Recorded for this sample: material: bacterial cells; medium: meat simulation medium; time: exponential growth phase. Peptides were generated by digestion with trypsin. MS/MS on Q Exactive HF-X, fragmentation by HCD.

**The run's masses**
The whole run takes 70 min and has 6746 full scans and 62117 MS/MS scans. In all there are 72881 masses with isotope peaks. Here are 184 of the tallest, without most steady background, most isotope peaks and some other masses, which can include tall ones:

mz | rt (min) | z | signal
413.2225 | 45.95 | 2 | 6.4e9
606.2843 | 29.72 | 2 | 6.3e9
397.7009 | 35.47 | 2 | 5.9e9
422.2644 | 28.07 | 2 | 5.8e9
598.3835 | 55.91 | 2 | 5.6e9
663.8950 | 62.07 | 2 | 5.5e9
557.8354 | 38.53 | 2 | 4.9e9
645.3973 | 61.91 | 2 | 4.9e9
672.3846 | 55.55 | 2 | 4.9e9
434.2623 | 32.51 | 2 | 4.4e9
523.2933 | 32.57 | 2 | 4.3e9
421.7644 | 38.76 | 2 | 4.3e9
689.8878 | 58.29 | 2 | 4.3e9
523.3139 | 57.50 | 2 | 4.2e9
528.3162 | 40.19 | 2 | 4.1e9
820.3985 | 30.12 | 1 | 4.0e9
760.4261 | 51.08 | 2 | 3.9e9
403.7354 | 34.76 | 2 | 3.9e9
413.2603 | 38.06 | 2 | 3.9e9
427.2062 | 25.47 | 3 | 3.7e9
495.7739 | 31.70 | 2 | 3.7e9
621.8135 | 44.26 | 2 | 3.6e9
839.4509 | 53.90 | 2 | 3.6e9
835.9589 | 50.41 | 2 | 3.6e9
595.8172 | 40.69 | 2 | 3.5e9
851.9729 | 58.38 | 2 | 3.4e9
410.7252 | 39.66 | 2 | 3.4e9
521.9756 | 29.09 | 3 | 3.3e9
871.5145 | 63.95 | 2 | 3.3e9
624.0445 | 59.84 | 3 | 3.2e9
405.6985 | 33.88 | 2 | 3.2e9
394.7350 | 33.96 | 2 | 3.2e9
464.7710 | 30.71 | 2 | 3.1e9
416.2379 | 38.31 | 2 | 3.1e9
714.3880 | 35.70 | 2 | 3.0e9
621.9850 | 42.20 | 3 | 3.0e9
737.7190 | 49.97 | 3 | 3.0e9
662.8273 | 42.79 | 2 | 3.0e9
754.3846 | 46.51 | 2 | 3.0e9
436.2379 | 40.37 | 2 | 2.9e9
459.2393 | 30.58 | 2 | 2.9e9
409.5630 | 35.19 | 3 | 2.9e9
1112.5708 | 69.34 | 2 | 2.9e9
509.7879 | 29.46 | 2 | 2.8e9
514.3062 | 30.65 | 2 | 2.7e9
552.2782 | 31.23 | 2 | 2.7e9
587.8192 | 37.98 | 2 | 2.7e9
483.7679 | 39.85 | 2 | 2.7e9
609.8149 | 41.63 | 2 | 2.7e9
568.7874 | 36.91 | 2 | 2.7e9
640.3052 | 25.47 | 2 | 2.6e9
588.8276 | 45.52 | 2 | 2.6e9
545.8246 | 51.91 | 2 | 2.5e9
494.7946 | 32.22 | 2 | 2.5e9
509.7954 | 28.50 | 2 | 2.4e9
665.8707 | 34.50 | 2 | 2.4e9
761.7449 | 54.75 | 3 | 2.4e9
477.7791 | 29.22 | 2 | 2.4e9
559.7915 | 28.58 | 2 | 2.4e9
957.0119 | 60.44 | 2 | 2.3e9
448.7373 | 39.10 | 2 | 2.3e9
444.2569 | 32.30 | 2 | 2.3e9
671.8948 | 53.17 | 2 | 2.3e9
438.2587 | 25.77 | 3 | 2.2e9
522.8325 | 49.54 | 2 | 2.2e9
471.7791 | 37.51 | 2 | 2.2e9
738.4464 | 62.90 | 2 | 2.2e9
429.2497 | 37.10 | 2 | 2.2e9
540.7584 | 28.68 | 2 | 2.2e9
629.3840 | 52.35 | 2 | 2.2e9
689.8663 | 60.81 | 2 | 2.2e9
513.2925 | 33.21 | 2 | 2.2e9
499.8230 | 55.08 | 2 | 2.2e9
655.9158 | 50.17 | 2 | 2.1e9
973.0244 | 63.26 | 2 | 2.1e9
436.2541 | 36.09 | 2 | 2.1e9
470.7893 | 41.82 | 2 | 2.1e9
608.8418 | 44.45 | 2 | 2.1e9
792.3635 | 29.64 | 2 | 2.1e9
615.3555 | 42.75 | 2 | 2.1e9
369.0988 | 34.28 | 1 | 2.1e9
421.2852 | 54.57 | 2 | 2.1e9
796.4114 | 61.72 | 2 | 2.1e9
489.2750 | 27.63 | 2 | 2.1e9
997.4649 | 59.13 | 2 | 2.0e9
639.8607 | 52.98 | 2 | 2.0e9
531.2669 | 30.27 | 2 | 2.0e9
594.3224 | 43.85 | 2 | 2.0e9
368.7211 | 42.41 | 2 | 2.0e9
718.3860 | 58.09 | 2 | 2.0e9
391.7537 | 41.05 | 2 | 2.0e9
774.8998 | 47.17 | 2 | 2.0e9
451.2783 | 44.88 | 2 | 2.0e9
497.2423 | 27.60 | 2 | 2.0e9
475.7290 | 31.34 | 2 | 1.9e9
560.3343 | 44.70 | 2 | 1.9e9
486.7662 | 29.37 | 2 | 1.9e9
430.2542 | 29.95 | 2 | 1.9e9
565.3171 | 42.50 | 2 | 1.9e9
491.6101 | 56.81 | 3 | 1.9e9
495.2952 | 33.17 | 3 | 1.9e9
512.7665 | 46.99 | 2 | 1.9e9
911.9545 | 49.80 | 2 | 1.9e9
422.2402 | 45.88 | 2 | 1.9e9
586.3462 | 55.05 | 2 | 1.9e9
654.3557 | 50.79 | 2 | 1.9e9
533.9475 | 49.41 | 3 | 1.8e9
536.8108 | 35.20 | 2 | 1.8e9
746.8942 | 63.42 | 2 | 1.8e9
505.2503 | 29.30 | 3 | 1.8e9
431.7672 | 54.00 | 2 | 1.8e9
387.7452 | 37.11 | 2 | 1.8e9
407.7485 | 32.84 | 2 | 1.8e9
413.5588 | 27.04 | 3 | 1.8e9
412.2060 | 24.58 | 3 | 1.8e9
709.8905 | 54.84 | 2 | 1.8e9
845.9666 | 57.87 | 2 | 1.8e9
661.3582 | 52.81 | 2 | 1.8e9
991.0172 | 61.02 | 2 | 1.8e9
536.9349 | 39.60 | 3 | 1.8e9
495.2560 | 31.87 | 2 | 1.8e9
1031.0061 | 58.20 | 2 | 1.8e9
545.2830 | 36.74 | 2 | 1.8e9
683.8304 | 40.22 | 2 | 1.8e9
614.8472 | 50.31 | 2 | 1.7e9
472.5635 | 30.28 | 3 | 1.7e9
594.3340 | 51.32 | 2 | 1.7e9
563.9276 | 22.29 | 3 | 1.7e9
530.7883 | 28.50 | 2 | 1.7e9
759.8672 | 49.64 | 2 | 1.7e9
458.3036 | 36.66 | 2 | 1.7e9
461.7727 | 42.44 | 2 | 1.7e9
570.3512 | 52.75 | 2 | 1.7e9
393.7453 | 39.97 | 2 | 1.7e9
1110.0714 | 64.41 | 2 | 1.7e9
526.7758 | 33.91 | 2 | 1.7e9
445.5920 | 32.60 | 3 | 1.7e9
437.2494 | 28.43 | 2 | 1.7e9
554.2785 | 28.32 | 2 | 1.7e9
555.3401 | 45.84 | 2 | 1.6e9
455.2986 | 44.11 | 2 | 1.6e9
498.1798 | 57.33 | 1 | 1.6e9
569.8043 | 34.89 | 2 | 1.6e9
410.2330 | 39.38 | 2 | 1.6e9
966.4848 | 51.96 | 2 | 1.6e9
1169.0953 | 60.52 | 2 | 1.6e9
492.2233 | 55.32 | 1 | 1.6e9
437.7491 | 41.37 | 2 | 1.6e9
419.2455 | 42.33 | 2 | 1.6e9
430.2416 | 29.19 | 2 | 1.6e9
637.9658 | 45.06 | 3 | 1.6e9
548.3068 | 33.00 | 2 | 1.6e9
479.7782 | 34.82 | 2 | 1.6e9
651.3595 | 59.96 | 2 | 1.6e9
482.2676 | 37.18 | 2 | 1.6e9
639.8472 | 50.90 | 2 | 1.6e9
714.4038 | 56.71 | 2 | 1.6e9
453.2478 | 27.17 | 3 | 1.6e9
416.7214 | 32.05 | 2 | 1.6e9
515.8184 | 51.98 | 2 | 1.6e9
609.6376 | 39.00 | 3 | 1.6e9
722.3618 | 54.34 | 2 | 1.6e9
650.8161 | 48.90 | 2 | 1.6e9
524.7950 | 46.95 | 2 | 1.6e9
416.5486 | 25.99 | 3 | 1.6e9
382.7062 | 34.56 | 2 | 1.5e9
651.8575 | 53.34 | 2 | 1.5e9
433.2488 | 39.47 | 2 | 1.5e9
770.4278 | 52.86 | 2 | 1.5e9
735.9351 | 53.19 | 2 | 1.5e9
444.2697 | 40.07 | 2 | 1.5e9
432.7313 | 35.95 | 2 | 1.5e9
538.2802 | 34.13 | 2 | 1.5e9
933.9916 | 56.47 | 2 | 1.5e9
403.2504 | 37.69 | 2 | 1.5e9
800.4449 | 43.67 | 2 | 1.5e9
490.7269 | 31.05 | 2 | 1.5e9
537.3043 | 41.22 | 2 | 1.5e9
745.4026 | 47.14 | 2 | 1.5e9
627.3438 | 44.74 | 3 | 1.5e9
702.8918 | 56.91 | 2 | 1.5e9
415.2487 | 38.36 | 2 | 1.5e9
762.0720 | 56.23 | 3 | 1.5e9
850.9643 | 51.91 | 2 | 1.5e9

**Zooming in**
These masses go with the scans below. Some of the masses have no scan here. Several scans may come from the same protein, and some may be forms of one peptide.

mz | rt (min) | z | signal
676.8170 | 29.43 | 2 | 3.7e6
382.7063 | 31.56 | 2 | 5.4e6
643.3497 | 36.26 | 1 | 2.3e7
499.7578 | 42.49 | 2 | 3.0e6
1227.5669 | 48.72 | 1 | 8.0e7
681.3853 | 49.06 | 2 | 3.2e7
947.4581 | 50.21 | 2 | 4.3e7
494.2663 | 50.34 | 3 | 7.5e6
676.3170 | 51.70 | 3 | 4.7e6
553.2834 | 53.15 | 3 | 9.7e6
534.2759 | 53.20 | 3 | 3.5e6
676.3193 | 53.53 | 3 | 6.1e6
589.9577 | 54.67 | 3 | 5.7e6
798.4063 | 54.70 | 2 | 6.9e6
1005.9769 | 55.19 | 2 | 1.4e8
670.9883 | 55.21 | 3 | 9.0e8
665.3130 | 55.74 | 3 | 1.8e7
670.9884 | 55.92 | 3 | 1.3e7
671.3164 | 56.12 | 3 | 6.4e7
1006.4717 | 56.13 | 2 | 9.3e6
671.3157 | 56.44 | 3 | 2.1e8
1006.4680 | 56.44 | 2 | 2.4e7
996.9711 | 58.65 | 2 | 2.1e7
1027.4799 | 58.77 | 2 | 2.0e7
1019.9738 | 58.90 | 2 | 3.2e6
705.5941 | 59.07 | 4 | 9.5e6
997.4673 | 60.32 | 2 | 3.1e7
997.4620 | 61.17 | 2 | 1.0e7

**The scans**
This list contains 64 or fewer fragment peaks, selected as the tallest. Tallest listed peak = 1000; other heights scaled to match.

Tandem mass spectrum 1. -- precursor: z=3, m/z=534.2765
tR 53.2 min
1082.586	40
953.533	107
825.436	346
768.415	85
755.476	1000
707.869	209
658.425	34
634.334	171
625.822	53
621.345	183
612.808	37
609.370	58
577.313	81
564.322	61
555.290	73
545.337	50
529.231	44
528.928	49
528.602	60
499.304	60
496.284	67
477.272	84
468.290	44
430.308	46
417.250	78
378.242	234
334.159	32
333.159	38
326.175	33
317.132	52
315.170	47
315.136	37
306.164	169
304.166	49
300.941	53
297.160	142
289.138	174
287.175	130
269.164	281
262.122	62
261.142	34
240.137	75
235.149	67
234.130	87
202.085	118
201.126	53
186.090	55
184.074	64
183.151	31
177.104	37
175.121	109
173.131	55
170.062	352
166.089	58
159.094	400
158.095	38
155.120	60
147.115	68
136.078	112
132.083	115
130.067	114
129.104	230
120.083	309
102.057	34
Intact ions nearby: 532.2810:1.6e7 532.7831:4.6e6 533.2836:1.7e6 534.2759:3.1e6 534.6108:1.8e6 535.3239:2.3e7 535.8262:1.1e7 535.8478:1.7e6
Marked peaks: 175.121 [y1 +R] | 304.166 [y2 +E] | 417.250 [y3 +I] | 564.322 [y4 +F] | 621.345 [y5 +G] | 768.415 [y6 +F] | 825.436 [y7 +G] | 953.533 [y8 +K] | 477.272 [y8(2+)] | 1082.586 [y9 +E] | 577.313 [y10(2+) +A] | 634.334 [y11(2+) +N] | 707.869 [y12(2+) +F] | 334.159 [b2 +WF] | 158.095 [y1-17] | 625.822 [y11-17(2+)] | 306.164 [a2] | 528.602 [parent-17(3+)] | 262.122 [internal GFG] | 297.160 [internal EKG-18] | 315.136 [internal NAE] | 315.170 [internal EKG] | 333.159 [internal FNA] | 102.057 [imm E] | 120.083 [imm F] | 159.094 [imm W]
Possible sequences:
- WFNAEKGFGFIER [0.99]
From: Cold-shock protein (CKN69_00580, A0A2R8A1N4)

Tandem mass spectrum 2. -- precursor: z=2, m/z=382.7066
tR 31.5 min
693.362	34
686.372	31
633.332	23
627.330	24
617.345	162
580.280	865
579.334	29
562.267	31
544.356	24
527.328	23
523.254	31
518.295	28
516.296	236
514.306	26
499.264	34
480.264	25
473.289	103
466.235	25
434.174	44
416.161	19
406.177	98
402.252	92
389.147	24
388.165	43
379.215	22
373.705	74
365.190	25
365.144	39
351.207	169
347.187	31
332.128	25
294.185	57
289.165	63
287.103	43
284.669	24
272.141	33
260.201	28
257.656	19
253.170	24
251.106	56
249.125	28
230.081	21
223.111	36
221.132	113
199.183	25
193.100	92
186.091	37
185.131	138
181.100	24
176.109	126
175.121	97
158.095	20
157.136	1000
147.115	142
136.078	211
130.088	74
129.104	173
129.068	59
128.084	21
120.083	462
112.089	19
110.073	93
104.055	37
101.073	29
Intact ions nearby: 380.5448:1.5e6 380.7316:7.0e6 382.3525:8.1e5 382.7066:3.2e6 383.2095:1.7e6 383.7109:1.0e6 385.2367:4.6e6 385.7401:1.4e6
Marked peaks: 147.115 [y1 +K] | 294.185 [y2 +F] | 351.207 [y3 +G] | 466.235 [y4 +D] | 523.254 [y5 +G] | 580.280 [y6 +G] | 693.362 [y7 +I] | 347.187 [y7(2+)] | 185.131 [b2 +AI] | 129.104 [y1-18] | 130.088 [y1-17] | 562.267 [y6-18] | 157.136 [a2] | 230.081 [internal GGD] | 287.103 [internal GGDG] | 120.083 [imm F]
Possible sequences:
- AIGGDGFK [0.99]
From: Cold-shock protein (CKN69_00580, A0A2R8A1N4)

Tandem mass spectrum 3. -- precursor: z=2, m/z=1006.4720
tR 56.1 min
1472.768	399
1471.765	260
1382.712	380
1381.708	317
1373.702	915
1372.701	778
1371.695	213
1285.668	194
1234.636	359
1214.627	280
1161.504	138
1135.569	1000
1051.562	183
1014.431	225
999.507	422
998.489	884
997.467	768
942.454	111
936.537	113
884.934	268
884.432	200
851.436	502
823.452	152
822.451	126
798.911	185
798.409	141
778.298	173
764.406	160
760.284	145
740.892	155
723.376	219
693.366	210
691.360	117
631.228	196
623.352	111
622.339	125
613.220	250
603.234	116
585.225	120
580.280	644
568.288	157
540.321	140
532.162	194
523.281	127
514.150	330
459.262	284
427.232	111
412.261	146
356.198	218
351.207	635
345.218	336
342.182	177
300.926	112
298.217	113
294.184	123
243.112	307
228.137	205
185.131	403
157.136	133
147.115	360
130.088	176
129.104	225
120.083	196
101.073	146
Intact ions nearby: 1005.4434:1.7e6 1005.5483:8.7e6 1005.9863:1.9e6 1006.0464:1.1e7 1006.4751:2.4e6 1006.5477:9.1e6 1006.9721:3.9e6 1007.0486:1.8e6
Against scan 2, the neutral mass is about 1247.53 Da heavier. The peaks in common include scan 2's y1, y2, y3, y6 and y7.
Marked peaks: 147.115 [y1 +K] | 294.184 [y2 +F] | 351.207 [y3 +G] | 580.280 [y6 +GGD] | 693.366 [y7 +I] | 764.406 [y8 +A] | 851.436 [y9 +S] | 1135.569 [y11 +HF] | 568.288 [y11(2+)] | 1234.636 [y12 +V] | 1381.708 [y13 +F] | 691.360 [y13(2+)] | 740.892 [y14(2+) +V] | 798.409 [y15(2+) +D] | 884.432 [y17(2+) +GD] | 532.162 [b5] | 631.228 [b6 +V] | 778.298 [b7 +F] | 1014.431 [b9 +VH] | 1161.504 [b10 +F] | 129.104 [y1-18] | 130.088 [y1-17] | 514.150 [b5-18] | 613.220 [b6-18] | 760.284 [b7-18] | 603.234 [a6] | 997.467 [parent-18(2+)] | 157.136 [internal AI-28] | 185.131 [internal AI] | 228.137 [internal IGG] | 120.083 [imm F] | 798.911 [y15(2+) M+1] | 884.934 [y17(2+) M+1] | 1382.712 [y13 M+1]
Possible sequences:
- EN[Deamidated]GDDVFVHFSAIGGDGFK [0.95]
From: Cold-shock protein (CKN69_00580, A0A2R8A1N4)

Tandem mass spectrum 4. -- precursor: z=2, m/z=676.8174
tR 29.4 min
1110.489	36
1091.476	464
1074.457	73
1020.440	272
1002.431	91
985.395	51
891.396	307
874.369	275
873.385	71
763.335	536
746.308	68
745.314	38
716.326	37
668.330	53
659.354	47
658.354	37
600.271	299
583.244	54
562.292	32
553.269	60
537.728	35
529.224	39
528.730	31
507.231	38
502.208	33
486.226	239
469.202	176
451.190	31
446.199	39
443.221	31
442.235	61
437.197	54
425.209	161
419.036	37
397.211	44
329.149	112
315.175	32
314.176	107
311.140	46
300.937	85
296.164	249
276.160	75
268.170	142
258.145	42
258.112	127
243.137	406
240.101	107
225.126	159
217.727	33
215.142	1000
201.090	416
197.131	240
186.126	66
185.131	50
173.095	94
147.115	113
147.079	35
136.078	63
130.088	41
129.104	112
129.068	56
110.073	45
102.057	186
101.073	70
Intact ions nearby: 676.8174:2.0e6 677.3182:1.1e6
Marked peaks: none
Possible sequences: unassigned

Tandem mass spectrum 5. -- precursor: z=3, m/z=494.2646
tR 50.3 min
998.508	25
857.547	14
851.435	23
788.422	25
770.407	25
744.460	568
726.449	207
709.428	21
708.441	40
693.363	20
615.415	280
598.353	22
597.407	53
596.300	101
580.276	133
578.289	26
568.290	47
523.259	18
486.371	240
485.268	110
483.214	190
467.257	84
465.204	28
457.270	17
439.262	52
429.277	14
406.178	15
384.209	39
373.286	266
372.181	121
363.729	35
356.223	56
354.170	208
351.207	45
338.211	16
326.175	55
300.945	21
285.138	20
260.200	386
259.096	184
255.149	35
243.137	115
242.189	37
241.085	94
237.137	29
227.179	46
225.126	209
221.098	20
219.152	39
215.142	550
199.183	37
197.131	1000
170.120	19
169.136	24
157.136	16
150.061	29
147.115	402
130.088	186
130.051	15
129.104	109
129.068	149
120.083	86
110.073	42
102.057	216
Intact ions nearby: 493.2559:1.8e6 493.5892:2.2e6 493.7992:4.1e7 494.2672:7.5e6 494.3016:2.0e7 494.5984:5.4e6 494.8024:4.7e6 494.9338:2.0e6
Relative to scan 2, this peptide measures about 716.37 Da heavier. Shared peaks include that scan's y1, y3, y5, y6 and y7.
Marked peaks: 147.115 [y1 +K] | 351.207 [y3 +GF] | 523.259 [y5 +GD] | 580.276 [y6 +G] | 693.363 [y7 +I] | 851.435 [y9 +SA] | 998.508 [y10 +F] | 568.290 [y11(2+) +H] | 788.422 [b7] | 129.104 [y1-18] | 130.088 [y1-17] | 770.407 [b7-18] | 219.152 [a2] | 110.073 [imm H] | 120.083 [imm F]
Possible sequences:
- VFVHFSAIGGDGFK [0.99]
From: Cold-shock protein (CKN69_00580, A0A2R8A1N4)

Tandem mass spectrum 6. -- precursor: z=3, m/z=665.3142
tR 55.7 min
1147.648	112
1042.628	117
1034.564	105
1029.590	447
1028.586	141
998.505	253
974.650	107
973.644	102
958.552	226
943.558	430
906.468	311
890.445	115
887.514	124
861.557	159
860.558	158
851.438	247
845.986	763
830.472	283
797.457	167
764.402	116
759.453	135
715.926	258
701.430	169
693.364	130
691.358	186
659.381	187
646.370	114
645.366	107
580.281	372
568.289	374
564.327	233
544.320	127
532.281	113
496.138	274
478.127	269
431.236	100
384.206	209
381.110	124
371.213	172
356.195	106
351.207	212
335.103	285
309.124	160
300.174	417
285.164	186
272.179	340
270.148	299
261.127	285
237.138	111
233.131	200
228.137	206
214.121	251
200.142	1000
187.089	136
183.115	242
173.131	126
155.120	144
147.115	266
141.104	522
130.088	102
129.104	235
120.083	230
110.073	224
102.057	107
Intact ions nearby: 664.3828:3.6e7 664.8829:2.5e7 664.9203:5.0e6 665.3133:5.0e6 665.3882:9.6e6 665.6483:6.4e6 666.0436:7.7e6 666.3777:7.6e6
Relative to scan 3, this peptide measures about 18.01 Da lighter. Recurring here: that scan's y1, y3, y6, y7, y8, y9, y11(2+) and y13(2+).
Marked peaks: 147.115 [y1 +K] | 351.207 [y3 +GF] | 580.281 [y6 +GGD] | 693.364 [y7 +I] | 764.402 [y8 +A] | 851.438 [y9 +S] | 998.505 [y10 +F] | 568.289 [y11(2+) +H] | 691.358 [y13(2+) +FV] | 129.104 [y1-18] | 130.088 [y1-17] | 381.110 [b4-18] | 496.138 [b5-18] | 102.057 [a1] | 228.137 [internal IGG] | 384.206 [internal FVH] | 110.073 [imm H] | 120.083 [imm F]
Possible sequences:
- EN[Ammonia-loss]GDDVFVHFSAIGGDGFK [0.70]
- something else [0.30]
From: Cold-shock protein (CKN69_00580, A0A2R8A1N4), if the peptide is right

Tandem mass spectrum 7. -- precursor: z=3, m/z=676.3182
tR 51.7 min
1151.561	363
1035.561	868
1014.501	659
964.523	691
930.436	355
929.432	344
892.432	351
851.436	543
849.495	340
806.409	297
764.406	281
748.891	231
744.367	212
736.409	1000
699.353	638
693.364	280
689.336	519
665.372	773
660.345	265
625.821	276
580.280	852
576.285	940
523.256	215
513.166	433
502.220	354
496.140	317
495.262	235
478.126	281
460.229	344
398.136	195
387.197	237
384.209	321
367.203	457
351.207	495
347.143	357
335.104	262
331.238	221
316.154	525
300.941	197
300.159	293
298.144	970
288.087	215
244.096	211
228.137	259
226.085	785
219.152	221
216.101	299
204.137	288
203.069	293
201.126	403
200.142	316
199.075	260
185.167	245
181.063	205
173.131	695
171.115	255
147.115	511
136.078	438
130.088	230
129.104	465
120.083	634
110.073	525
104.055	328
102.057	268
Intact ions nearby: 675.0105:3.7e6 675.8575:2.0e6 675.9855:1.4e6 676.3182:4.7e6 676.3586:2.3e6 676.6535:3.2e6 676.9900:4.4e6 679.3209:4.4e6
Marked peaks: 147.115 [y1 +K] | 351.207 [y3 +GF] | 523.256 [y5 +GD] | 580.280 [y6 +G] | 693.364 [y7 +I] | 764.406 [y8 +A] | 851.436 [y9 +S] | 1151.561 [y11 +H[Oxidation]F] | 576.285 [y11(2+)] | 625.821 [y12(2+) +V] | 699.353 [y13(2+) +F] | 748.891 [y14(2+) +V] | 806.409 [y15(2+) +D] | 892.432 [y17(2+) +GD] | 244.096 [b2 +EN] | 129.104 [y1-18] | 130.088 [y1-17] | 226.085 [b2-18] | 398.136 [b4-18] | 513.166 [b5-18] | 102.057 [a1] | 216.101 [a2] | 228.137 [internal IGG] | 288.087 [internal GDD] | 110.073 [imm H] | 120.083 [imm F]
Possible sequences:
- ENGDDVFVH[Oxidation]FSAIGGDGFK [0.35]
- something else [0.65]
From: Cold-shock protein (CKN69_00580, A0A2R8A1N4), if the peptide is right

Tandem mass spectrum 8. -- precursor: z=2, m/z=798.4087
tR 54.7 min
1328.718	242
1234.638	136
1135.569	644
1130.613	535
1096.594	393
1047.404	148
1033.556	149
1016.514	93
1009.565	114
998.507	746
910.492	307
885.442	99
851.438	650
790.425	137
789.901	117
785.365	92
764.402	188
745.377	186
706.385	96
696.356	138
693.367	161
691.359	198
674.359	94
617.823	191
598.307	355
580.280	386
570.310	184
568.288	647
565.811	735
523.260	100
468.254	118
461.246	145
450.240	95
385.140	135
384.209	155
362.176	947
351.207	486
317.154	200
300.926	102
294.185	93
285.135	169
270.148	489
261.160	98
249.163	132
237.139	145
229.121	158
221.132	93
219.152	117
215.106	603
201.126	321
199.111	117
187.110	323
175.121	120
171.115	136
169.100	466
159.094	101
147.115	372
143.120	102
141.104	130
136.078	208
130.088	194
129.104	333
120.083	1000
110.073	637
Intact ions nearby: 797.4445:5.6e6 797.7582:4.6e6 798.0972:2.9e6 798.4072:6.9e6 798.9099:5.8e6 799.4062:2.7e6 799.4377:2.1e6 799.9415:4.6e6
Compared with scan 5, the neutral mass is about 115.03 Da heavier. The peaks in common include that scan's y1, y3, y5, y6, y7, y9, y10 and y11(2+).
Marked peaks: 147.115 [y1 +K] | 294.185 [y2 +F] | 351.207 [y3 +G] | 523.260 [y5 +GD] | 580.280 [y6 +G] | 693.367 [y7 +I] | 764.402 [y8 +A] | 851.438 [y9 +S] | 998.507 [y10 +F] | 1135.569 [y11 +H] | 568.288 [y11(2+)] | 1234.638 [y12 +V] | 617.823 [y12(2+)] | 691.359 [y13(2+) +F] | 215.106 [b2 +DV] | 362.176 [b3 +F] | 461.246 [b4 +V] | 598.307 [b5 +H] | 745.377 [b6 +F] | 129.104 [y1-18] | 130.088 [y1-17] | 885.442 [b8-18] | 187.110 [a2] | 570.310 [a5] | 789.901 [parent-17(2+)] | 143.120 [internal IG-28] | 171.115 [internal IG] | 237.139 [internal VH] | 384.209 [internal FVH] | 110.073 [imm H] | 120.083 [imm F]
Possible sequences:
- DVFVHFSAIGGDGFK [0.99]
From: Cold-shock protein (CKN69_00580, A0A2R8A1N4)

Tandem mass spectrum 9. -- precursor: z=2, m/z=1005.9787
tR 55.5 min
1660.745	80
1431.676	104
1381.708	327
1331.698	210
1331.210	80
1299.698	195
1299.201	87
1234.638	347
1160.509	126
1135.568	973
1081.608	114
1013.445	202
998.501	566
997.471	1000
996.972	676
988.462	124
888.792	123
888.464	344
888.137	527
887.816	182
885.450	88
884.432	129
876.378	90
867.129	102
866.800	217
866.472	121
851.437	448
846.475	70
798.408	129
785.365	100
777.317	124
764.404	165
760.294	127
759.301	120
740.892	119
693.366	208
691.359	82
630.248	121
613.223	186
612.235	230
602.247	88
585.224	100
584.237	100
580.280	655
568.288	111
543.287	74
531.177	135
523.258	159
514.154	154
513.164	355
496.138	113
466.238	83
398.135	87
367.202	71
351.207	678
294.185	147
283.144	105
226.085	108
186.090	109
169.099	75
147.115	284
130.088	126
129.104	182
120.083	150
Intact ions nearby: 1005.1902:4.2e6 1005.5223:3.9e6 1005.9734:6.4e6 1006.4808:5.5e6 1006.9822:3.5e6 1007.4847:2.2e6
Relative to scan 3, the neutral mass is about 0.99 Da lighter. Recurring here: that scan's y11, y11(2+), y12, y13, y13(2+), y14(2+), y15(2+) and y17(2+). Shifted by that mass: that scan's b5 to 531.177, b6 to 630.248, b7 to 777.317, b9 to 1013.445, b10 to 1160.509.
Marked peaks: 147.115 [y1 +K] | 294.185 [y2 +F] | 351.207 [y3 +G] | 466.238 [y4 +D] | 523.258 [y5 +G] | 580.280 [y6 +G] | 693.366 [y7 +I] | 764.404 [y8 +A] | 851.437 [y9 +S] | 998.501 [y10 +F] | 1135.568 [y11 +H] | 568.288 [y11(2+)] | 1234.638 [y12 +V] | 1381.708 [y13 +F] | 691.359 [y13(2+)] | 740.892 [y14(2+) +V] | 798.408 [y15(2+) +D] | 884.432 [y17(2+) +GD] | 531.177 [b5] | 630.248 [b6 +V] | 777.317 [b7 +F] | 876.378 [b8 +V] | 1013.445 [b9 +H] | 1160.509 [b10 +F] | 1431.676 [b13 +SAI] | 1660.745 [b16 +GGD] | 129.104 [y1-18] | 130.088 [y1-17] | 226.085 [b2-18] | 398.135 [b4-18] | 513.164 [b5-18] | 612.235 [b6-18] | 613.223 [b6-17] | 759.301 [b7-18] | 760.294 [b7-17] | 602.247 [a6] | 996.972 [parent-18(2+)] | 997.471 [parent-17(2+)] | 120.083 [imm F]
Possible sequences:
- ENGDDVFVHFSAIGGDGFK [0.99]
From: Cold-shock protein (CKN69_00580, A0A2R8A1N4)

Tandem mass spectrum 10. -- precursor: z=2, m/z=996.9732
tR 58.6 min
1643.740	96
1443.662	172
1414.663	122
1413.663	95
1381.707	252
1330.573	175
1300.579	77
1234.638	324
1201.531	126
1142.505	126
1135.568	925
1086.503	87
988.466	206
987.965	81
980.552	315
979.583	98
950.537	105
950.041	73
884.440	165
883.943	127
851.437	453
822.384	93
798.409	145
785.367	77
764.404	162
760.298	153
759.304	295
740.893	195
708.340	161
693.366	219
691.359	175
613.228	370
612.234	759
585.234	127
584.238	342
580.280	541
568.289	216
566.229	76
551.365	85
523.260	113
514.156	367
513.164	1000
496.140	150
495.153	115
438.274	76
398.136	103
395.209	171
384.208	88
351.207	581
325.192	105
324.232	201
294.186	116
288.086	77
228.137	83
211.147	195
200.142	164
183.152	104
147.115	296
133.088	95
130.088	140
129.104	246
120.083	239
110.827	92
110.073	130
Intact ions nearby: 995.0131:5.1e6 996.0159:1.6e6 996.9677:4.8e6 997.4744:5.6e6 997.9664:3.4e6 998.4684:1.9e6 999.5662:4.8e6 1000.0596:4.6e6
Compared with scan 9, this peptide measures about 18.01 Da lighter. Recurring here: scan 9's y11, y11(2+), y12, y13, y13(2+), y14(2+), y15(2+) and y17(2+). Shifted by that mass: scan 9's b5 to 513.164, b6 to 612.234, b7 to 759.304, b10 to 1142.505, b13 to 1413.663.
Marked peaks: 147.115 [y1 +K] | 294.186 [y2 +F] | 351.207 [y3 +G] | 523.260 [y5 +GD] | 580.280 [y6 +G] | 693.366 [y7 +I] | 764.404 [y8 +A] | 851.437 [y9 +S] | 1135.568 [y11 +HF] | 568.289 [y11(2+)] | 1234.638 [y12 +V] | 1381.707 [y13 +F] | 691.359 [y13(2+)] | 740.893 [y14(2+) +V] | 798.409 [y15(2+) +D] | 884.440 [y17(2+) +GD] | 398.136 [b4] | 513.164 [b5 +D] | 612.234 [b6 +V] | 759.304 [b7 +F] | 1142.505 [b10 +VHF] | 1300.579 [b12 +SA] | 1413.663 [b13 +I] | 129.104 [y1-18] | 130.088 [y1-17] | 495.153 [b5-18] | 496.140 [b5-17] | 584.238 [a6] | 987.965 [parent-18(2+)] | 988.466 [parent-17(2+)] | 228.137 [internal IGG] | 288.086 [internal GDD] | 384.208 [internal FVH] | 110.073 [imm H] | 120.083 [imm F] | 1414.663 [b13 M+1]
Possible sequences:
- [Glu->pyro-Glu]-ENGDDVFVHFSAIGGDGFK [0.75]
- something else [0.25]
From: Cold-shock protein (CKN69_00580, A0A2R8A1N4), if the peptide is right

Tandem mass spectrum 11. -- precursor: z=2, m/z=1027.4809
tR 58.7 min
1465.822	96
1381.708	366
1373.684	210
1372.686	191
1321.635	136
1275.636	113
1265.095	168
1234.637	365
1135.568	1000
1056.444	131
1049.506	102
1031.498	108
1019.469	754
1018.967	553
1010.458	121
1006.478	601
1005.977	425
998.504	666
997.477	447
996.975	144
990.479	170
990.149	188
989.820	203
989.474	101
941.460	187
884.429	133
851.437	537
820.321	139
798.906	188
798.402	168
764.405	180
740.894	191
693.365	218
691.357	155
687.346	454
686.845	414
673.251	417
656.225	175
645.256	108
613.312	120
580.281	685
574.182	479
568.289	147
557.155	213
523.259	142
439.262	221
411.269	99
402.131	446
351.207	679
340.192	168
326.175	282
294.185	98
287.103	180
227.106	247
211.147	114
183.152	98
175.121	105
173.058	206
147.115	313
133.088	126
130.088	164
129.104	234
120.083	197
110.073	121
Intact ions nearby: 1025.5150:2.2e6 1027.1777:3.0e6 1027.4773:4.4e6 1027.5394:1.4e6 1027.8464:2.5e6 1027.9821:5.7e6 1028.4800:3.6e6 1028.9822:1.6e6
Compared with scan 9, the neutral mass is about 43.00 Da heavier. Shared peaks include that scan's y11, y11(2+), y12, y13, y13(2+), y14(2+), y15(2+) and y17(2+). Shifted by that mass: scan 9's b5 to 574.182, b6 to 673.251, b7 to 820.321, b9 to 1056.444.
Marked peaks: 147.115 [y1 +K] | 294.185 [y2 +F] | 351.207 [y3 +G] | 523.259 [y5 +GD] | 580.281 [y6 +G] | 693.365 [y7 +I] | 764.405 [y8 +A] | 851.437 [y9 +S] | 998.504 [y10 +F] | 1135.568 [y11 +H] | 568.289 [y11(2+)] | 1234.637 [y12 +V] | 1381.708 [y13 +F] | 691.357 [y13(2+)] | 740.894 [y14(2+) +V] | 798.402 [y15(2+) +D] | 884.429 [y17(2+) +GD] | 941.460 [y18(2+) +N] | 173.058 [b1 +[Carbamyl]-E] | 287.103 [b2 +N] | 574.182 [b5 +GDD] | 673.251 [b6 +V] | 820.321 [b7 +F] | 1056.444 [b9 +VH] | 129.104 [y1-18] | 130.088 [y1-17] | 557.155 [b5-17] | 656.225 [b6-17] | 645.256 [a6] | 1018.967 [parent-17(2+)] | 402.131 [internal NGDD] | 110.073 [imm H] | 120.083 [imm F] | 798.906 [y15(2+) M+1] | 1019.469 [parent-17(2+) M+1]
Possible sequences:
- [Carbamyl]-ENGDDVFVHFSAIGGDGFK [0.90]
From: Cold-shock protein (CKN69_00580, A0A2R8A1N4)

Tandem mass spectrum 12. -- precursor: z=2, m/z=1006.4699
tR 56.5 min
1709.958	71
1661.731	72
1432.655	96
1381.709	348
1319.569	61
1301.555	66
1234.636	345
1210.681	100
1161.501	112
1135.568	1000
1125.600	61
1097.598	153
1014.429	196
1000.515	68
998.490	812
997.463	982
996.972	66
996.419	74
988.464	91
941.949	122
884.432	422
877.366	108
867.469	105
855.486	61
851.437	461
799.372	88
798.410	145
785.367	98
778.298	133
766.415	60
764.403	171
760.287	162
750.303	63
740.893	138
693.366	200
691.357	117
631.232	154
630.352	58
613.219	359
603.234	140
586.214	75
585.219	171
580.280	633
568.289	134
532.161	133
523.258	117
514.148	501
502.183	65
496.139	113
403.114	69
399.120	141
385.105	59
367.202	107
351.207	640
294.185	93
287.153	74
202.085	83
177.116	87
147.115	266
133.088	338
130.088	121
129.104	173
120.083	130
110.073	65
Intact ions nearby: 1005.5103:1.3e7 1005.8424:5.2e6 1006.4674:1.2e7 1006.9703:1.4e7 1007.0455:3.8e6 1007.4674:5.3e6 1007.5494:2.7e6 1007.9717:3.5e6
The same precursor as scan 3 and at about the same time. Recurring here: that scan's y11, y11(2+), y12, y13, y13(2+), y14(2+), y15(2+) and y17(2+).
Marked peaks: 147.115 [y1 +K] | 294.185 [y2 +F] | 351.207 [y3 +G] | 523.258 [y5 +GD] | 580.280 [y6 +G] | 693.366 [y7 +I] | 764.403 [y8 +A] | 851.437 [y9 +S] | 1135.568 [y11 +HF] | 568.289 [y11(2+)] | 1234.636 [y12 +V] | 1381.709 [y13 +F] | 691.357 [y13(2+)] | 740.893 [y14(2+) +V] | 798.410 [y15(2+) +D] | 884.432 [y17(2+) +GD] | 941.949 [y18(2+) +N[Deamidated]] | 532.161 [b5] | 631.232 [b6 +V] | 778.298 [b7 +F] | 877.366 [b8 +V] | 1014.429 [b9 +H] | 1161.501 [b10 +F] | 1319.569 [b12 +SA] | 1432.655 [b13 +I] | 1661.731 [b16 +GGD] | 129.104 [y1-18] | 130.088 [y1-17] | 399.120 [b4-18] | 514.148 [b5-18] | 613.219 [b6-18] | 760.287 [b7-18] | 996.419 [b9-18] | 1301.555 [b12-18] | 603.234 [a6] | 750.303 [a7] | 997.463 [parent-18(2+)] | 403.114 [internal N[Deamidated]GDD] | 110.073 [imm H] | 120.083 [imm F]
Possible sequences:
- EN[Deamidated]GDDVFVHFSAIGGDGFK [0.99]
From: Cold-shock protein (CKN69_00580, A0A2R8A1N4)

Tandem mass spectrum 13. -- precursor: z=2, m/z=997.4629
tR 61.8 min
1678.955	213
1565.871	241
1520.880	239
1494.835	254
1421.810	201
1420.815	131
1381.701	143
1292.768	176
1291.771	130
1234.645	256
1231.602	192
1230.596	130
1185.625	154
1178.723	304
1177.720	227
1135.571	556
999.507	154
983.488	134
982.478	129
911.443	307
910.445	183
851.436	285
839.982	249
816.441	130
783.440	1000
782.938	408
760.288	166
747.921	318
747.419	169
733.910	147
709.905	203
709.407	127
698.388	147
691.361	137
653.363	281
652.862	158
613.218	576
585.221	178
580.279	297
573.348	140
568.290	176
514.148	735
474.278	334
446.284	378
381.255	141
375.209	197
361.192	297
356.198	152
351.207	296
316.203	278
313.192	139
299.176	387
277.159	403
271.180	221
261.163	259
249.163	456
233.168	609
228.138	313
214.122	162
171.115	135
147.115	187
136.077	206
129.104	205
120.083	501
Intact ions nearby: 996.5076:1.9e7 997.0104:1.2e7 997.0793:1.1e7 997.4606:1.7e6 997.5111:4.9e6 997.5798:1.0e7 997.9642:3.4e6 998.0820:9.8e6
Marked peaks: 147.115 [y1 +K] | 351.207 [y3 +GF] | 580.279 [y6 +GGD] | 851.436 [y9 +SAI] | 1135.571 [y11 +HF] | 568.290 [y11(2+)] | 1234.645 [y12 +V] | 1381.701 [y13 +F] | 691.361 [y13(2+)] | 514.148 [b5] | 613.218 [b6 +V] | 760.288 [b7 +F] | 129.104 [y1-18] | 277.159 [y2-17] | 585.221 [a6] | 228.138 [internal IGG] | 299.176 [internal AIGG] | 120.083 [imm F]
Possible sequences:
- EN[Ammonia-loss]GDDVFVHFSAIGGDGFK [0.35]
- something else [0.65]
From: Cold-shock protein (CKN69_00580, A0A2R8A1N4), if the peptide is right

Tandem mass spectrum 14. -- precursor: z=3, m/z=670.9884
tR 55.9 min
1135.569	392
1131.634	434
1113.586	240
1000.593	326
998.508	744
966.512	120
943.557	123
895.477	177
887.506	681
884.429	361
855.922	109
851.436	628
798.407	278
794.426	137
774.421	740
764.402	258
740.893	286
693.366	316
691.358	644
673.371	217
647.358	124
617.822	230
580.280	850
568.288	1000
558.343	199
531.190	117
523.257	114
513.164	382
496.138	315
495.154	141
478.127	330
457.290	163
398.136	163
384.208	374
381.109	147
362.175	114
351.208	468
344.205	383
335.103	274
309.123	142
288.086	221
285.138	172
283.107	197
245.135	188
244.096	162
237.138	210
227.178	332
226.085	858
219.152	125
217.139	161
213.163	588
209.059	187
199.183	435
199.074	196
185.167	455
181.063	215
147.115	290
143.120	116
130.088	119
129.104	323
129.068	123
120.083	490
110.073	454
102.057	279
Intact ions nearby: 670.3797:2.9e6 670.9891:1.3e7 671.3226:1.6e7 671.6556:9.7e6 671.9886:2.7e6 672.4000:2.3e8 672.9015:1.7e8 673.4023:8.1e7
The same neutral mass as scan 9, in a different charge state and at about the same time. Shared peaks include scan 9's y9, y10, y11, y11(2+), y13(2+), y14(2+), y15(2+) and y17(2+).
Marked peaks: 147.115 [y1 +K] | 351.208 [y3 +GF] | 523.257 [y5 +GD] | 580.280 [y6 +G] | 693.366 [y7 +I] | 764.402 [y8 +A] | 851.436 [y9 +S] | 998.508 [y10 +F] | 1135.569 [y11 +H] | 568.288 [y11(2+)] | 617.822 [y12(2+) +V] | 691.358 [y13(2+) +F] | 740.893 [y14(2+) +V] | 798.407 [y15(2+) +D] | 855.922 [y16(2+) +D] | 884.429 [y17(2+) +G] | 244.096 [b2 +EN] | 129.104 [y1-18] | 130.088 [y1-17] | 226.085 [b2-18] | 283.107 [b3-18] | 398.136 [b4-18] | 513.164 [b5-18] | 102.057 [a1] | 237.138 [internal VH] | 285.138 [internal HF] | 288.086 [internal GDD] | 362.175 [internal DVF] | 384.208 [internal FVH] | 110.073 [imm H] | 120.083 [imm F]
Possible sequences:
- ENGDDVFVHFSAIGGDGFK [0.99]
From: Cold-shock protein (CKN69_00580, A0A2R8A1N4)
Probable second peptide in the scan: IIFATFASNISR, charge 2, m/z 670.38; its peaks: 227.178 [b2] | 647.358 [y6] | 794.426 [y7] | 895.477 [y8] | 966.512 [y9] | 1113.586 [y10]

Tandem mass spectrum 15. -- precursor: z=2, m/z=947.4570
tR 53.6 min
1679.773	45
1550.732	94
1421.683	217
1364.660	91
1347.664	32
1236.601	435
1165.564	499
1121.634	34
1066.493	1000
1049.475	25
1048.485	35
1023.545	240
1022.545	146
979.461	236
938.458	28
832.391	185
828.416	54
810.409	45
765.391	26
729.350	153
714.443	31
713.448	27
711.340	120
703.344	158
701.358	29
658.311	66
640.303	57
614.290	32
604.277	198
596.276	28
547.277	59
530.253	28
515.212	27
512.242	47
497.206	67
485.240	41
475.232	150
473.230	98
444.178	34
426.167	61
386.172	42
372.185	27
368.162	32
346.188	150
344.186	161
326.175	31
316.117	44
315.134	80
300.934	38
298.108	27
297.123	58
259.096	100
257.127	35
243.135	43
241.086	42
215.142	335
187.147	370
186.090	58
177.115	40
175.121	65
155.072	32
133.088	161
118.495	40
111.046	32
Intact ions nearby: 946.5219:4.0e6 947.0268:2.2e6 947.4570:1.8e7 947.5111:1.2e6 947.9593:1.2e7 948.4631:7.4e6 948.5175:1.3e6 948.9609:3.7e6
Marked peaks: 175.121 [y1 +R] | 346.188 [y3 +GN] | 475.232 [y4 +E] | 604.277 [y5 +E] | 703.344 [y6 +V] | 832.391 [y7 +E] | 979.461 [y8 +F] | 1066.493 [y9 +S] | 1165.564 [y10 +V] | 1236.601 [y11 +A] | 1364.660 [y12 +Q] | 1421.683 [y13 +G] | 711.340 [y13(2+)] | 1550.732 [y14 +E] | 1679.773 [y15 +E] | 215.142 [b2 +TL] | 344.186 [b3 +E] | 473.230 [b4 +E] | 530.253 [b5 +G] | 658.311 [b6 +Q] | 729.350 [b7 +A] | 828.416 [b8 +V] | 1048.485 [y9-18] | 1049.475 [y9-17] | 326.175 [b3-18] | 512.242 [b5-18] | 640.303 [b6-18] | 810.409 [b8-18] | 187.147 [a2] | 701.358 [a7] | 938.458 [parent-18(2+)] | 186.090 [internal GQ] | 241.086 [internal EE-18] | 243.135 [internal LE] | 257.127 [internal GQA] | 259.096 [internal EE] | 297.123 [internal EGQ-18] | 298.108 [internal EEG-18] | 315.134 [internal EGQ] | 316.117 [internal EEG] | 386.172 [internal EGQA] | 444.178 [internal EEGQ]
Possible sequences:
- TLEEGQAVSFEVEEGNR [0.99]
From: Cold-shock protein (CKN69_00580, A0A2R8A1N4)

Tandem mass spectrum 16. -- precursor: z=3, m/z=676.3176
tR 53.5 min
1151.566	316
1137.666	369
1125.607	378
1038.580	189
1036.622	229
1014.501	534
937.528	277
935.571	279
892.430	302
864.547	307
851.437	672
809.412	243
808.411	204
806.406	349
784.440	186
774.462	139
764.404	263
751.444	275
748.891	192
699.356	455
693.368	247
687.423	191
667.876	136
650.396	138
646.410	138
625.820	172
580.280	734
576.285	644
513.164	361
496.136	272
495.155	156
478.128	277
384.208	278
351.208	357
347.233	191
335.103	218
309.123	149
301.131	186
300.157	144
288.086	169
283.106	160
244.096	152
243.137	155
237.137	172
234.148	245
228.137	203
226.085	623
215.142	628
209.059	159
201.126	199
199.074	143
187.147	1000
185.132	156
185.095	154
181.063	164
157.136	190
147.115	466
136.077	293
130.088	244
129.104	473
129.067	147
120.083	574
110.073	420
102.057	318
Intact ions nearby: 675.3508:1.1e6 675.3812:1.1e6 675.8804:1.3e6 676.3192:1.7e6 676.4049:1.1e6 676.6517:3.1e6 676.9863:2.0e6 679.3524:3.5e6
Marked peaks: 147.115 [y1 +K] | 351.208 [y3 +GF] | 580.280 [y6 +GGD] | 693.368 [y7 +I] | 764.404 [y8 +A] | 851.437 [y9 +S] | 1151.566 [y11 +H[Oxidation]F] | 576.285 [y11(2+)] | 625.820 [y12(2+) +V] | 699.356 [y13(2+) +F] | 748.891 [y14(2+) +V] | 806.406 [y15(2+) +D] | 892.430 [y17(2+) +GD] | 244.096 [b2 +EN] | 129.104 [y1-18] | 130.088 [y1-17] | 226.085 [b2-18] | 283.106 [b3-18] | 513.164 [b5-18] | 102.057 [a1] | 157.136 [internal AI-28] | 185.132 [internal AI] | 228.137 [internal IGG] | 288.086 [internal GDD] | 110.073 [imm H] | 120.083 [imm F]
Possible sequences:
- ENGDDVFVH[Oxidation]FSAIGGDGFK [0.30]
- something else [0.70]
From: Cold-shock protein (CKN69_00580, A0A2R8A1N4), if the peptide is right

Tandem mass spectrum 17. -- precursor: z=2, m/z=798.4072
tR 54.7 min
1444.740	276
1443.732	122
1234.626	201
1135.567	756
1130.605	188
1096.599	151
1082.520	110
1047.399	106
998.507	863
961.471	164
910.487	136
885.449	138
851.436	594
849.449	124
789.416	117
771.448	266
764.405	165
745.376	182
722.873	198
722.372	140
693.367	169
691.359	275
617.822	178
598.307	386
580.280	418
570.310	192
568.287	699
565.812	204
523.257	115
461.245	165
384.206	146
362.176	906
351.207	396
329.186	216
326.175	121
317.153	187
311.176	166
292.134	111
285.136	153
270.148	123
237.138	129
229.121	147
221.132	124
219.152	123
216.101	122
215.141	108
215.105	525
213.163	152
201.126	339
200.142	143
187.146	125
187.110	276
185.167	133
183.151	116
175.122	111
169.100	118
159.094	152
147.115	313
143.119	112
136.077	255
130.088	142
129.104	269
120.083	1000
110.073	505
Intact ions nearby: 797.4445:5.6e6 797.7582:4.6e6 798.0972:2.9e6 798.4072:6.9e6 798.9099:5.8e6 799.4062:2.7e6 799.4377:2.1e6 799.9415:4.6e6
The same precursor as scan 8 and at about the same time. Recurring here: that scan's y7, y8, y9, y10, y11, y11(2+), y12(2+) and y13(2+).
Marked peaks: 147.115 [y1 +K] | 351.207 [y3 +GF] | 523.257 [y5 +GD] | 580.280 [y6 +G] | 693.367 [y7 +I] | 764.405 [y8 +A] | 851.436 [y9 +S] | 998.507 [y10 +F] | 1135.567 [y11 +H] | 568.287 [y11(2+)] | 617.822 [y12(2+) +V] | 691.359 [y13(2+) +F] | 215.105 [b2 +DV] | 362.176 [b3 +F] | 461.245 [b4 +V] | 598.307 [b5 +H] | 745.376 [b6 +F] | 129.104 [y1-18] | 130.088 [y1-17] | 187.110 [a2] | 570.310 [a5] | 237.138 [internal VH] | 285.136 [internal HF] | 329.186 [internal SAIG] | 384.206 [internal FVH] | 110.073 [imm H] | 120.083 [imm F]
Possible sequences:
- DVFVHFSAIGGDGFK [0.99]
From: Cold-shock protein (CKN69_00580, A0A2R8A1N4)

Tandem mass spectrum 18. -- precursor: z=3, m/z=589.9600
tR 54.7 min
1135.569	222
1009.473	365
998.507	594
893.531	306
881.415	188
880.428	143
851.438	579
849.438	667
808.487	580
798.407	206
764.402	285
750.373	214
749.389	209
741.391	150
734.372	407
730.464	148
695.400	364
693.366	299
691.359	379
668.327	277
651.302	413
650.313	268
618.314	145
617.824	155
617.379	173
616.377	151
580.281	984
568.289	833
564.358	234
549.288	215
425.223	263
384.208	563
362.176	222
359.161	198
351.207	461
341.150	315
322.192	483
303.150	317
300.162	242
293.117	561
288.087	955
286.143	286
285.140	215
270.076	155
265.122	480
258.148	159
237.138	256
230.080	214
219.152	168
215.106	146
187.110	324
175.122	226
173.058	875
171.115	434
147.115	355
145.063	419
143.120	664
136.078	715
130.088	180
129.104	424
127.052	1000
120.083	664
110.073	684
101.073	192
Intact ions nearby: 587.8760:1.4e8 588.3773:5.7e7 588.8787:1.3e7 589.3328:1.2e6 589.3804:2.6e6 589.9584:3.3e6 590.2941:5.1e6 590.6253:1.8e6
Against scan 8, this peptide measures about 172.06 Da heavier. The two peak together, so the shorter may have broken off the longer in the ion source. The peaks in common include that scan's y7, y8, y9, y10, y11, y11(2+), y12(2+) and y13(2+).
Marked peaks: 147.115 [y1 +K] | 351.207 [y3 +GF] | 580.281 [y6 +GGD] | 693.366 [y7 +I] | 764.402 [y8 +A] | 851.438 [y9 +S] | 998.507 [y10 +F] | 1135.569 [y11 +H] | 568.289 [y11(2+)] | 617.824 [y12(2+) +V] | 691.359 [y13(2+) +F] | 798.407 [y15(2+) +DV] | 173.058 [b2 +GD] | 288.087 [b3 +D] | 129.104 [y1-18] | 130.088 [y1-17] | 270.076 [b3-18] | 145.063 [a2] | 230.080 [internal GGD] | 362.176 [internal DVF] | 384.208 [internal FVH] | 110.073 [imm H] | 120.083 [imm F]
Possible sequences:
- GDDVFVHFSAIGGDGFK [0.99]
From: Cold-shock protein (CKN69_00580, A0A2R8A1N4)

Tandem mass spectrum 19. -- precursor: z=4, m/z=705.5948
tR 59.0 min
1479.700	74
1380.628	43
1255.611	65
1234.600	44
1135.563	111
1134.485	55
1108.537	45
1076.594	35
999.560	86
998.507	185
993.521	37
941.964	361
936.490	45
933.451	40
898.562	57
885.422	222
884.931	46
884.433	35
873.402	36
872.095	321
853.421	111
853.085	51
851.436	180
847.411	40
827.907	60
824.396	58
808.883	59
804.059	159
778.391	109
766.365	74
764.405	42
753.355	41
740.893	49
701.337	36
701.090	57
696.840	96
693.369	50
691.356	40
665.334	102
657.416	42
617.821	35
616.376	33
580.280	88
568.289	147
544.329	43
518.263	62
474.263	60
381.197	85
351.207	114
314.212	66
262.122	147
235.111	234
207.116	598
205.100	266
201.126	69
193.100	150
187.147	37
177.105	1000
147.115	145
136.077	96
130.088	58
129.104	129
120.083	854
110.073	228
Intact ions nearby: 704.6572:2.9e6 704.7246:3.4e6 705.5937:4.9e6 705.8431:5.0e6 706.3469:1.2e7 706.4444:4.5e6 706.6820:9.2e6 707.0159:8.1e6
Marked peaks: 147.115 [y1 +K] | 351.207 [y3 +GF] | 580.280 [y6 +GGD] | 693.369 [y7 +I] | 764.405 [y8 +A] | 851.436 [y9 +S] | 998.507 [y10 +F] | 1135.563 [y11 +H] | 568.289 [y11(2+)] | 617.821 [y12(2+) +V] | 691.356 [y13(2+) +F] | 740.893 [y14(2+) +V] | 884.433 [y17(2+) +GDD] | 766.365 [y21(3+)] | 804.059 [y22(3+) +I] | 853.085 [y23(3+) +F] | 872.095 [y24(3+) +G] | 205.100 [b2 +GF] | 262.122 [b3 +G] | 129.104 [y1-18] | 130.088 [y1-17] | 847.411 [y16-17(2+)] | 177.105 [a2] | 701.090 [parent-17(4+)] | 207.116 [internal FS-28] | 235.111 [internal FS] | 110.073 [imm H] | 120.083 [imm F] | 701.337 [parent-17(4+) M+1] | 853.421 [y23(3+) M+1] | 884.931 [y17(2+) M+1]
Possible sequences:
- GFGFIEREN[Deamidated]GDDVFVHFSAIGGDGFK via the M+1 peak [0.85]
- something else [0.15]
From: Cold-shock protein (CKN69_00580, A0A2R8A1N4)

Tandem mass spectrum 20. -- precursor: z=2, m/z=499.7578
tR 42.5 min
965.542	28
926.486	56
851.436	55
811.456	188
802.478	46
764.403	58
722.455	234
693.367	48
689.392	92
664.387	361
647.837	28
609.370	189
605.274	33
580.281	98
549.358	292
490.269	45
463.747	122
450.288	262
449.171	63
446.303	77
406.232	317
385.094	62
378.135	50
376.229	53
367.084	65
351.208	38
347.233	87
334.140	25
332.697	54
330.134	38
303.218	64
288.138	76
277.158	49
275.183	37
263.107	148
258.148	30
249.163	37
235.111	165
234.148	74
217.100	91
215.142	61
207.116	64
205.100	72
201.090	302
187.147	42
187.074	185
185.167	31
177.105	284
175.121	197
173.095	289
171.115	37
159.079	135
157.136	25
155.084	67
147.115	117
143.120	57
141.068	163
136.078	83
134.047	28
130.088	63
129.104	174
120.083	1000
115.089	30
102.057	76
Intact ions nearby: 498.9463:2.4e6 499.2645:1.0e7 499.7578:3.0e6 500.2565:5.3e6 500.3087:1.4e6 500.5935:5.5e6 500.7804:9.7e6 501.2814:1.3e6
Against scan 2, the neutral mass is about 234.10 Da heavier. Recurring here: scan 2's y1, y3, y6 and y7.
Marked peaks: 147.115 [y1 +K] | 351.208 [y3 +GF] | 580.281 [y6 +GGD] | 693.367 [y7 +I] | 764.403 [y8 +A] | 851.436 [y9 +S] | 235.111 [b2 +FS] | 129.104 [y1-18] | 130.088 [y1-17] | 277.158 [y2-17] | 217.100 [b2-18] | 288.138 [b3-18] | 207.116 [a2] | 120.083 [imm F]
Possible sequences:
- FSAIGGDGFK [0.95]
From: Cold-shock protein (CKN69_00580, A0A2R8A1N4)

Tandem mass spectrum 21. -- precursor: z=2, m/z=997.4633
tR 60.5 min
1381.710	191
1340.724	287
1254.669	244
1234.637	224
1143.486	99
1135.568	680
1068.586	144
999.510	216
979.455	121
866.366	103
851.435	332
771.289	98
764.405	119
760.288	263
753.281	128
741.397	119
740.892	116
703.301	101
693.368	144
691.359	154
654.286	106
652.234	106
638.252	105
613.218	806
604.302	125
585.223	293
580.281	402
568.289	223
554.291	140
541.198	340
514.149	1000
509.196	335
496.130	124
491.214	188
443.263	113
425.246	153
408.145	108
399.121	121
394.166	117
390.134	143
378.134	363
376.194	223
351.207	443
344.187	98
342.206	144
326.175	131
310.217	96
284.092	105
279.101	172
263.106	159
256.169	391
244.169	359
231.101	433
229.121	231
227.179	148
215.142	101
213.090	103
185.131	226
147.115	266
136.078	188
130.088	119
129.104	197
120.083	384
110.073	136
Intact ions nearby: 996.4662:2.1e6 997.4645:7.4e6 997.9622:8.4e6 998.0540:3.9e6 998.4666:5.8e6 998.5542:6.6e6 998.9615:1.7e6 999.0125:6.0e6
Relative to scan 9, the neutral mass is about 17.03 Da lighter. Shared peaks include scan 9's y8, y9, y11, y11(2+), y12, y13, y13(2+) and y14(2+). Moved by the same mass: scan 9's b5 to 514.149, b6 to 613.218, b7 to 760.288, b10 to 1143.486.
Marked peaks: 147.115 [y1 +K] | 351.207 [y3 +GF] | 580.281 [y6 +GGD] | 693.368 [y7 +I] | 764.405 [y8 +A] | 851.435 [y9 +S] | 1135.568 [y11 +HF] | 568.289 [y11(2+)] | 1234.637 [y12 +V] | 1381.710 [y13 +F] | 691.359 [y13(2+)] | 740.892 [y14(2+) +V] | 284.092 [b3 +EN[Ammonia-loss]G] | 399.121 [b4 +D] | 514.149 [b5 +D] | 613.218 [b6 +V] | 760.288 [b7 +F] | 1143.486 [b10 +VHF] | 129.104 [y1-18] | 130.088 [y1-17] | 585.223 [a6] | 185.131 [internal AI] | 110.073 [imm H] | 120.083 [imm F] | 741.397 [y14(2+) M+1]
Possible sequences:
- EN[Ammonia-loss]GDDVFVHFSAIGGDGFK [0.70]
- something else [0.30]
From: Cold-shock protein (CKN69_00580, A0A2R8A1N4), if the peptide is right

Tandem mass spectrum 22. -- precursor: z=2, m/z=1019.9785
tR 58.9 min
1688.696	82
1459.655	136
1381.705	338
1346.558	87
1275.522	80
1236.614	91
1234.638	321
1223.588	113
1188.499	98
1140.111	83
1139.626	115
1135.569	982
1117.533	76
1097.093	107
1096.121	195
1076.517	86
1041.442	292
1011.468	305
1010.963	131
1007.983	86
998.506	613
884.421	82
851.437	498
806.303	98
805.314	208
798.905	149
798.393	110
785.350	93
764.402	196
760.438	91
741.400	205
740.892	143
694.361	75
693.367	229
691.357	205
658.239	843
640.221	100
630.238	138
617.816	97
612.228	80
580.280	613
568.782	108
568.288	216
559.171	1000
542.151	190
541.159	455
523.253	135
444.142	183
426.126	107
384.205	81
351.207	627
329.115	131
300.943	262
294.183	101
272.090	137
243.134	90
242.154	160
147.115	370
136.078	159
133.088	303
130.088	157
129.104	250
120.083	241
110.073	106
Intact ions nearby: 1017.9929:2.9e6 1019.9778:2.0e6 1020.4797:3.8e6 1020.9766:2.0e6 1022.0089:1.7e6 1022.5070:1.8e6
Relative to scan 14, the neutral mass is about 28.00 Da heavier. Recurring here: that scan's y10, y11, y11(2+), y12(2+), y13(2+), y14(2+), y15(2+) and y17(2+). Shifted by that mass: scan 14's b2 to 272.090.
Marked peaks: 147.115 [y1 +K] | 294.183 [y2 +F] | 351.207 [y3 +G] | 523.253 [y5 +GD] | 580.280 [y6 +G] | 693.367 [y7 +I] | 764.402 [y8 +A] | 851.437 [y9 +S] | 998.506 [y10 +F] | 1135.569 [y11 +H] | 568.288 [y11(2+)] | 1234.638 [y12 +V] | 617.816 [y12(2+)] | 1381.705 [y13 +F] | 691.357 [y13(2+)] | 740.892 [y14(2+) +V] | 798.393 [y15(2+) +D] | 884.421 [y17(2+) +GD] | 272.090 [b2 +[Formyl]-EN] | 329.115 [b3 +G] | 444.142 [b4 +D] | 559.171 [b5 +D] | 658.239 [b6 +V] | 805.314 [b7 +F] | 1041.442 [b9 +VH] | 1188.499 [b10 +F] | 1275.522 [b11 +S] | 1459.655 [b13 +AI] | 129.104 [y1-18] | 130.088 [y1-17] | 426.126 [b4-18] | 541.159 [b5-18] | 542.151 [b5-17] | 640.221 [b6-18] | 1010.963 [parent-18(2+)] | 1011.468 [parent-17(2+)] | 242.154 [internal AIG] | 384.205 [internal FVH] | 110.073 [imm H] | 120.083 [imm F] | 741.400 [y14(2+) M+1]
Possible sequences:
- [Formyl]-ENGDDVFVHFSAIGGDGFK [0.90]
From: Cold-shock protein (CKN69_00580, A0A2R8A1N4)

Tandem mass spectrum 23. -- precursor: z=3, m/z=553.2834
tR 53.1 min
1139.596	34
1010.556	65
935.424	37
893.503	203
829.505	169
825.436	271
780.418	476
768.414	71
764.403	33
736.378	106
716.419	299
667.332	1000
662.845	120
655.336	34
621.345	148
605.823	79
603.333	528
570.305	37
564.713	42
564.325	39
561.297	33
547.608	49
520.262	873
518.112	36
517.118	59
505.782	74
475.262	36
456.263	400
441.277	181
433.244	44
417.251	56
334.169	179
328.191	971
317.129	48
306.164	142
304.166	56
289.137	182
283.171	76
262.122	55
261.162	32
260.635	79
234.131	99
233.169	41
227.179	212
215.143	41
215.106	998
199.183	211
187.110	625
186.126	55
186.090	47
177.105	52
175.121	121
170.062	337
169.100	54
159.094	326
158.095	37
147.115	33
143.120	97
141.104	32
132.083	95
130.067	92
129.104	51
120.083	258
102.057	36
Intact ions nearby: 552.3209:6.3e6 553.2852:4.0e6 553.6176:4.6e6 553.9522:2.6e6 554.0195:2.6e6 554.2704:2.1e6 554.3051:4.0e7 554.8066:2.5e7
Compared with scan 1, this peptide measures about 57.02 Da heavier. Shared peaks include scan 1's y1, y2, y3, y4, y5, y6 and y7. Moved by the same mass, divided by the ion's charge: scan 1's y8 to 1010.556, y8(2+) to 505.782, y9 to 1139.596, y10(2+) to 605.823, y11(2+) to 662.845.
Marked peaks: 175.121 [y1 +R] | 304.166 [y2 +E] | 417.251 [y3 +I] | 564.325 [y4 +F] | 621.345 [y5 +G] | 768.414 [y6 +F] | 825.436 [y7 +G] | 1010.556 [y8 +K[Carbamidomethyl]] | 505.782 [y8(2+)] | 1139.596 [y9 +E] | 570.305 [y9(2+)] | 605.823 [y10(2+) +A] | 662.845 [y11(2+) +N] | 736.378 [y12(2+) +F] | 158.095 [y1-17] | 603.333 [y5-18] | 561.297 [y9-18(2+)] | 306.164 [a2] | 547.608 [parent-17(3+)] | 262.122 [internal GFG] | 102.057 [imm E] | 120.083 [imm F] | 159.094 [imm W]
Possible sequences:
- WFNAEK[Carbamidomethyl]GFGFIER [0.90]
From: Cold-shock protein (CKN69_00580, A0A2R8A1N4)

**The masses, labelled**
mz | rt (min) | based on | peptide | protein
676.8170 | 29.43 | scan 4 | unknown | -
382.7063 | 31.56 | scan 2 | AIGGDGFK | Cold-shock protein (A0A2R8A1N4)
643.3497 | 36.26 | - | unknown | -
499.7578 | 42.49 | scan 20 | FSAIGGDGFK | Cold-shock protein (A0A2R8A1N4)
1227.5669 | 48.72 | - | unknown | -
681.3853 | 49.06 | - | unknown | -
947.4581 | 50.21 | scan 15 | TLEEGQAVSFEVEEGNR | Cold-shock protein (A0A2R8A1N4)
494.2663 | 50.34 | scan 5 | VFVHFSAIGGDGFK | Cold-shock protein (A0A2R8A1N4)
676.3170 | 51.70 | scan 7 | ENGDDVFVH[Oxidation]FSAIGGDGFK (only a guess) | Cold-shock protein (A0A2R8A1N4), if the peptide is right
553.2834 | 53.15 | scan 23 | WFNAEK[Carbamidomethyl]GFGFIER | Cold-shock protein (A0A2R8A1N4)
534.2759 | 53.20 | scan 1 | WFNAEKGFGFIER | Cold-shock protein (A0A2R8A1N4)
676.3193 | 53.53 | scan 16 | ENGDDVFVH[Oxidation]FSAIGGDGFK (only a guess) | Cold-shock protein (A0A2R8A1N4), if the peptide is right
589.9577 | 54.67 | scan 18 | GDDVFVHFSAIGGDGFK | Cold-shock protein (A0A2R8A1N4)
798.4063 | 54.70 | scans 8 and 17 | DVFVHFSAIGGDGFK | Cold-shock protein (A0A2R8A1N4)
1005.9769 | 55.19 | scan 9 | ENGDDVFVHFSAIGGDGFK | Cold-shock protein (A0A2R8A1N4)
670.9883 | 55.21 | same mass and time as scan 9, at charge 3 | ENGDDVFVHFSAIGGDGFK | Cold-shock protein (A0A2R8A1N4)
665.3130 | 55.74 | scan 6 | EN[Ammonia-loss]GDDVFVHFSAIGGDGFK (uncertain) | Cold-shock protein (A0A2R8A1N4), if the peptide is right
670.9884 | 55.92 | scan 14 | ENGDDVFVHFSAIGGDGFK | Cold-shock protein (A0A2R8A1N4)
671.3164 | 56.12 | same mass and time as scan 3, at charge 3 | EN[Deamidated]GDDVFVHFSAIGGDGFK | Cold-shock protein (A0A2R8A1N4)
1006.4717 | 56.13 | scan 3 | EN[Deamidated]GDDVFVHFSAIGGDGFK | Cold-shock protein (A0A2R8A1N4)
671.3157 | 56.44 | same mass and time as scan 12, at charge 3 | EN[Deamidated]GDDVFVHFSAIGGDGFK | Cold-shock protein (A0A2R8A1N4)
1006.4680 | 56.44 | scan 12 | EN[Deamidated]GDDVFVHFSAIGGDGFK | Cold-shock protein (A0A2R8A1N4)
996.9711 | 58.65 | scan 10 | [Glu->pyro-Glu]-ENGDDVFVHFSAIGGDGFK (uncertain) | Cold-shock protein (A0A2R8A1N4), if the peptide is right
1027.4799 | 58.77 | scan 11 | [Carbamyl]-ENGDDVFVHFSAIGGDGFK | Cold-shock protein (A0A2R8A1N4)
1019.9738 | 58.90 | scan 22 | [Formyl]-ENGDDVFVHFSAIGGDGFK | Cold-shock protein (A0A2R8A1N4)
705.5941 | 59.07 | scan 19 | GFGFIEREN[Deamidated]GDDVFVHFSAIGGDGFK via the M+1 peak | Cold-shock protein (A0A2R8A1N4)
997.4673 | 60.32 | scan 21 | EN[Ammonia-loss]GDDVFVHFSAIGGDGFK (uncertain) | Cold-shock protein (A0A2R8A1N4), if the peptide is right
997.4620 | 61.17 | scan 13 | EN[Ammonia-loss]GDDVFVHFSAIGGDGFK (only a guess) | Cold-shock protein (A0A2R8A1N4), if the peptide is right

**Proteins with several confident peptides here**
- Scans 1, 2, 3, 5, 8, 9, 11, 12, 14, 15, 17, 18, 19, 20, 22 and 23: 9 peptides of Cold-shock protein (CKN69_00580, A0A2R8A1N4). These scans cover residues 8-56 of its 66 residues. Scans 6, 7, 10, 13, 16 and 21 may belong here too.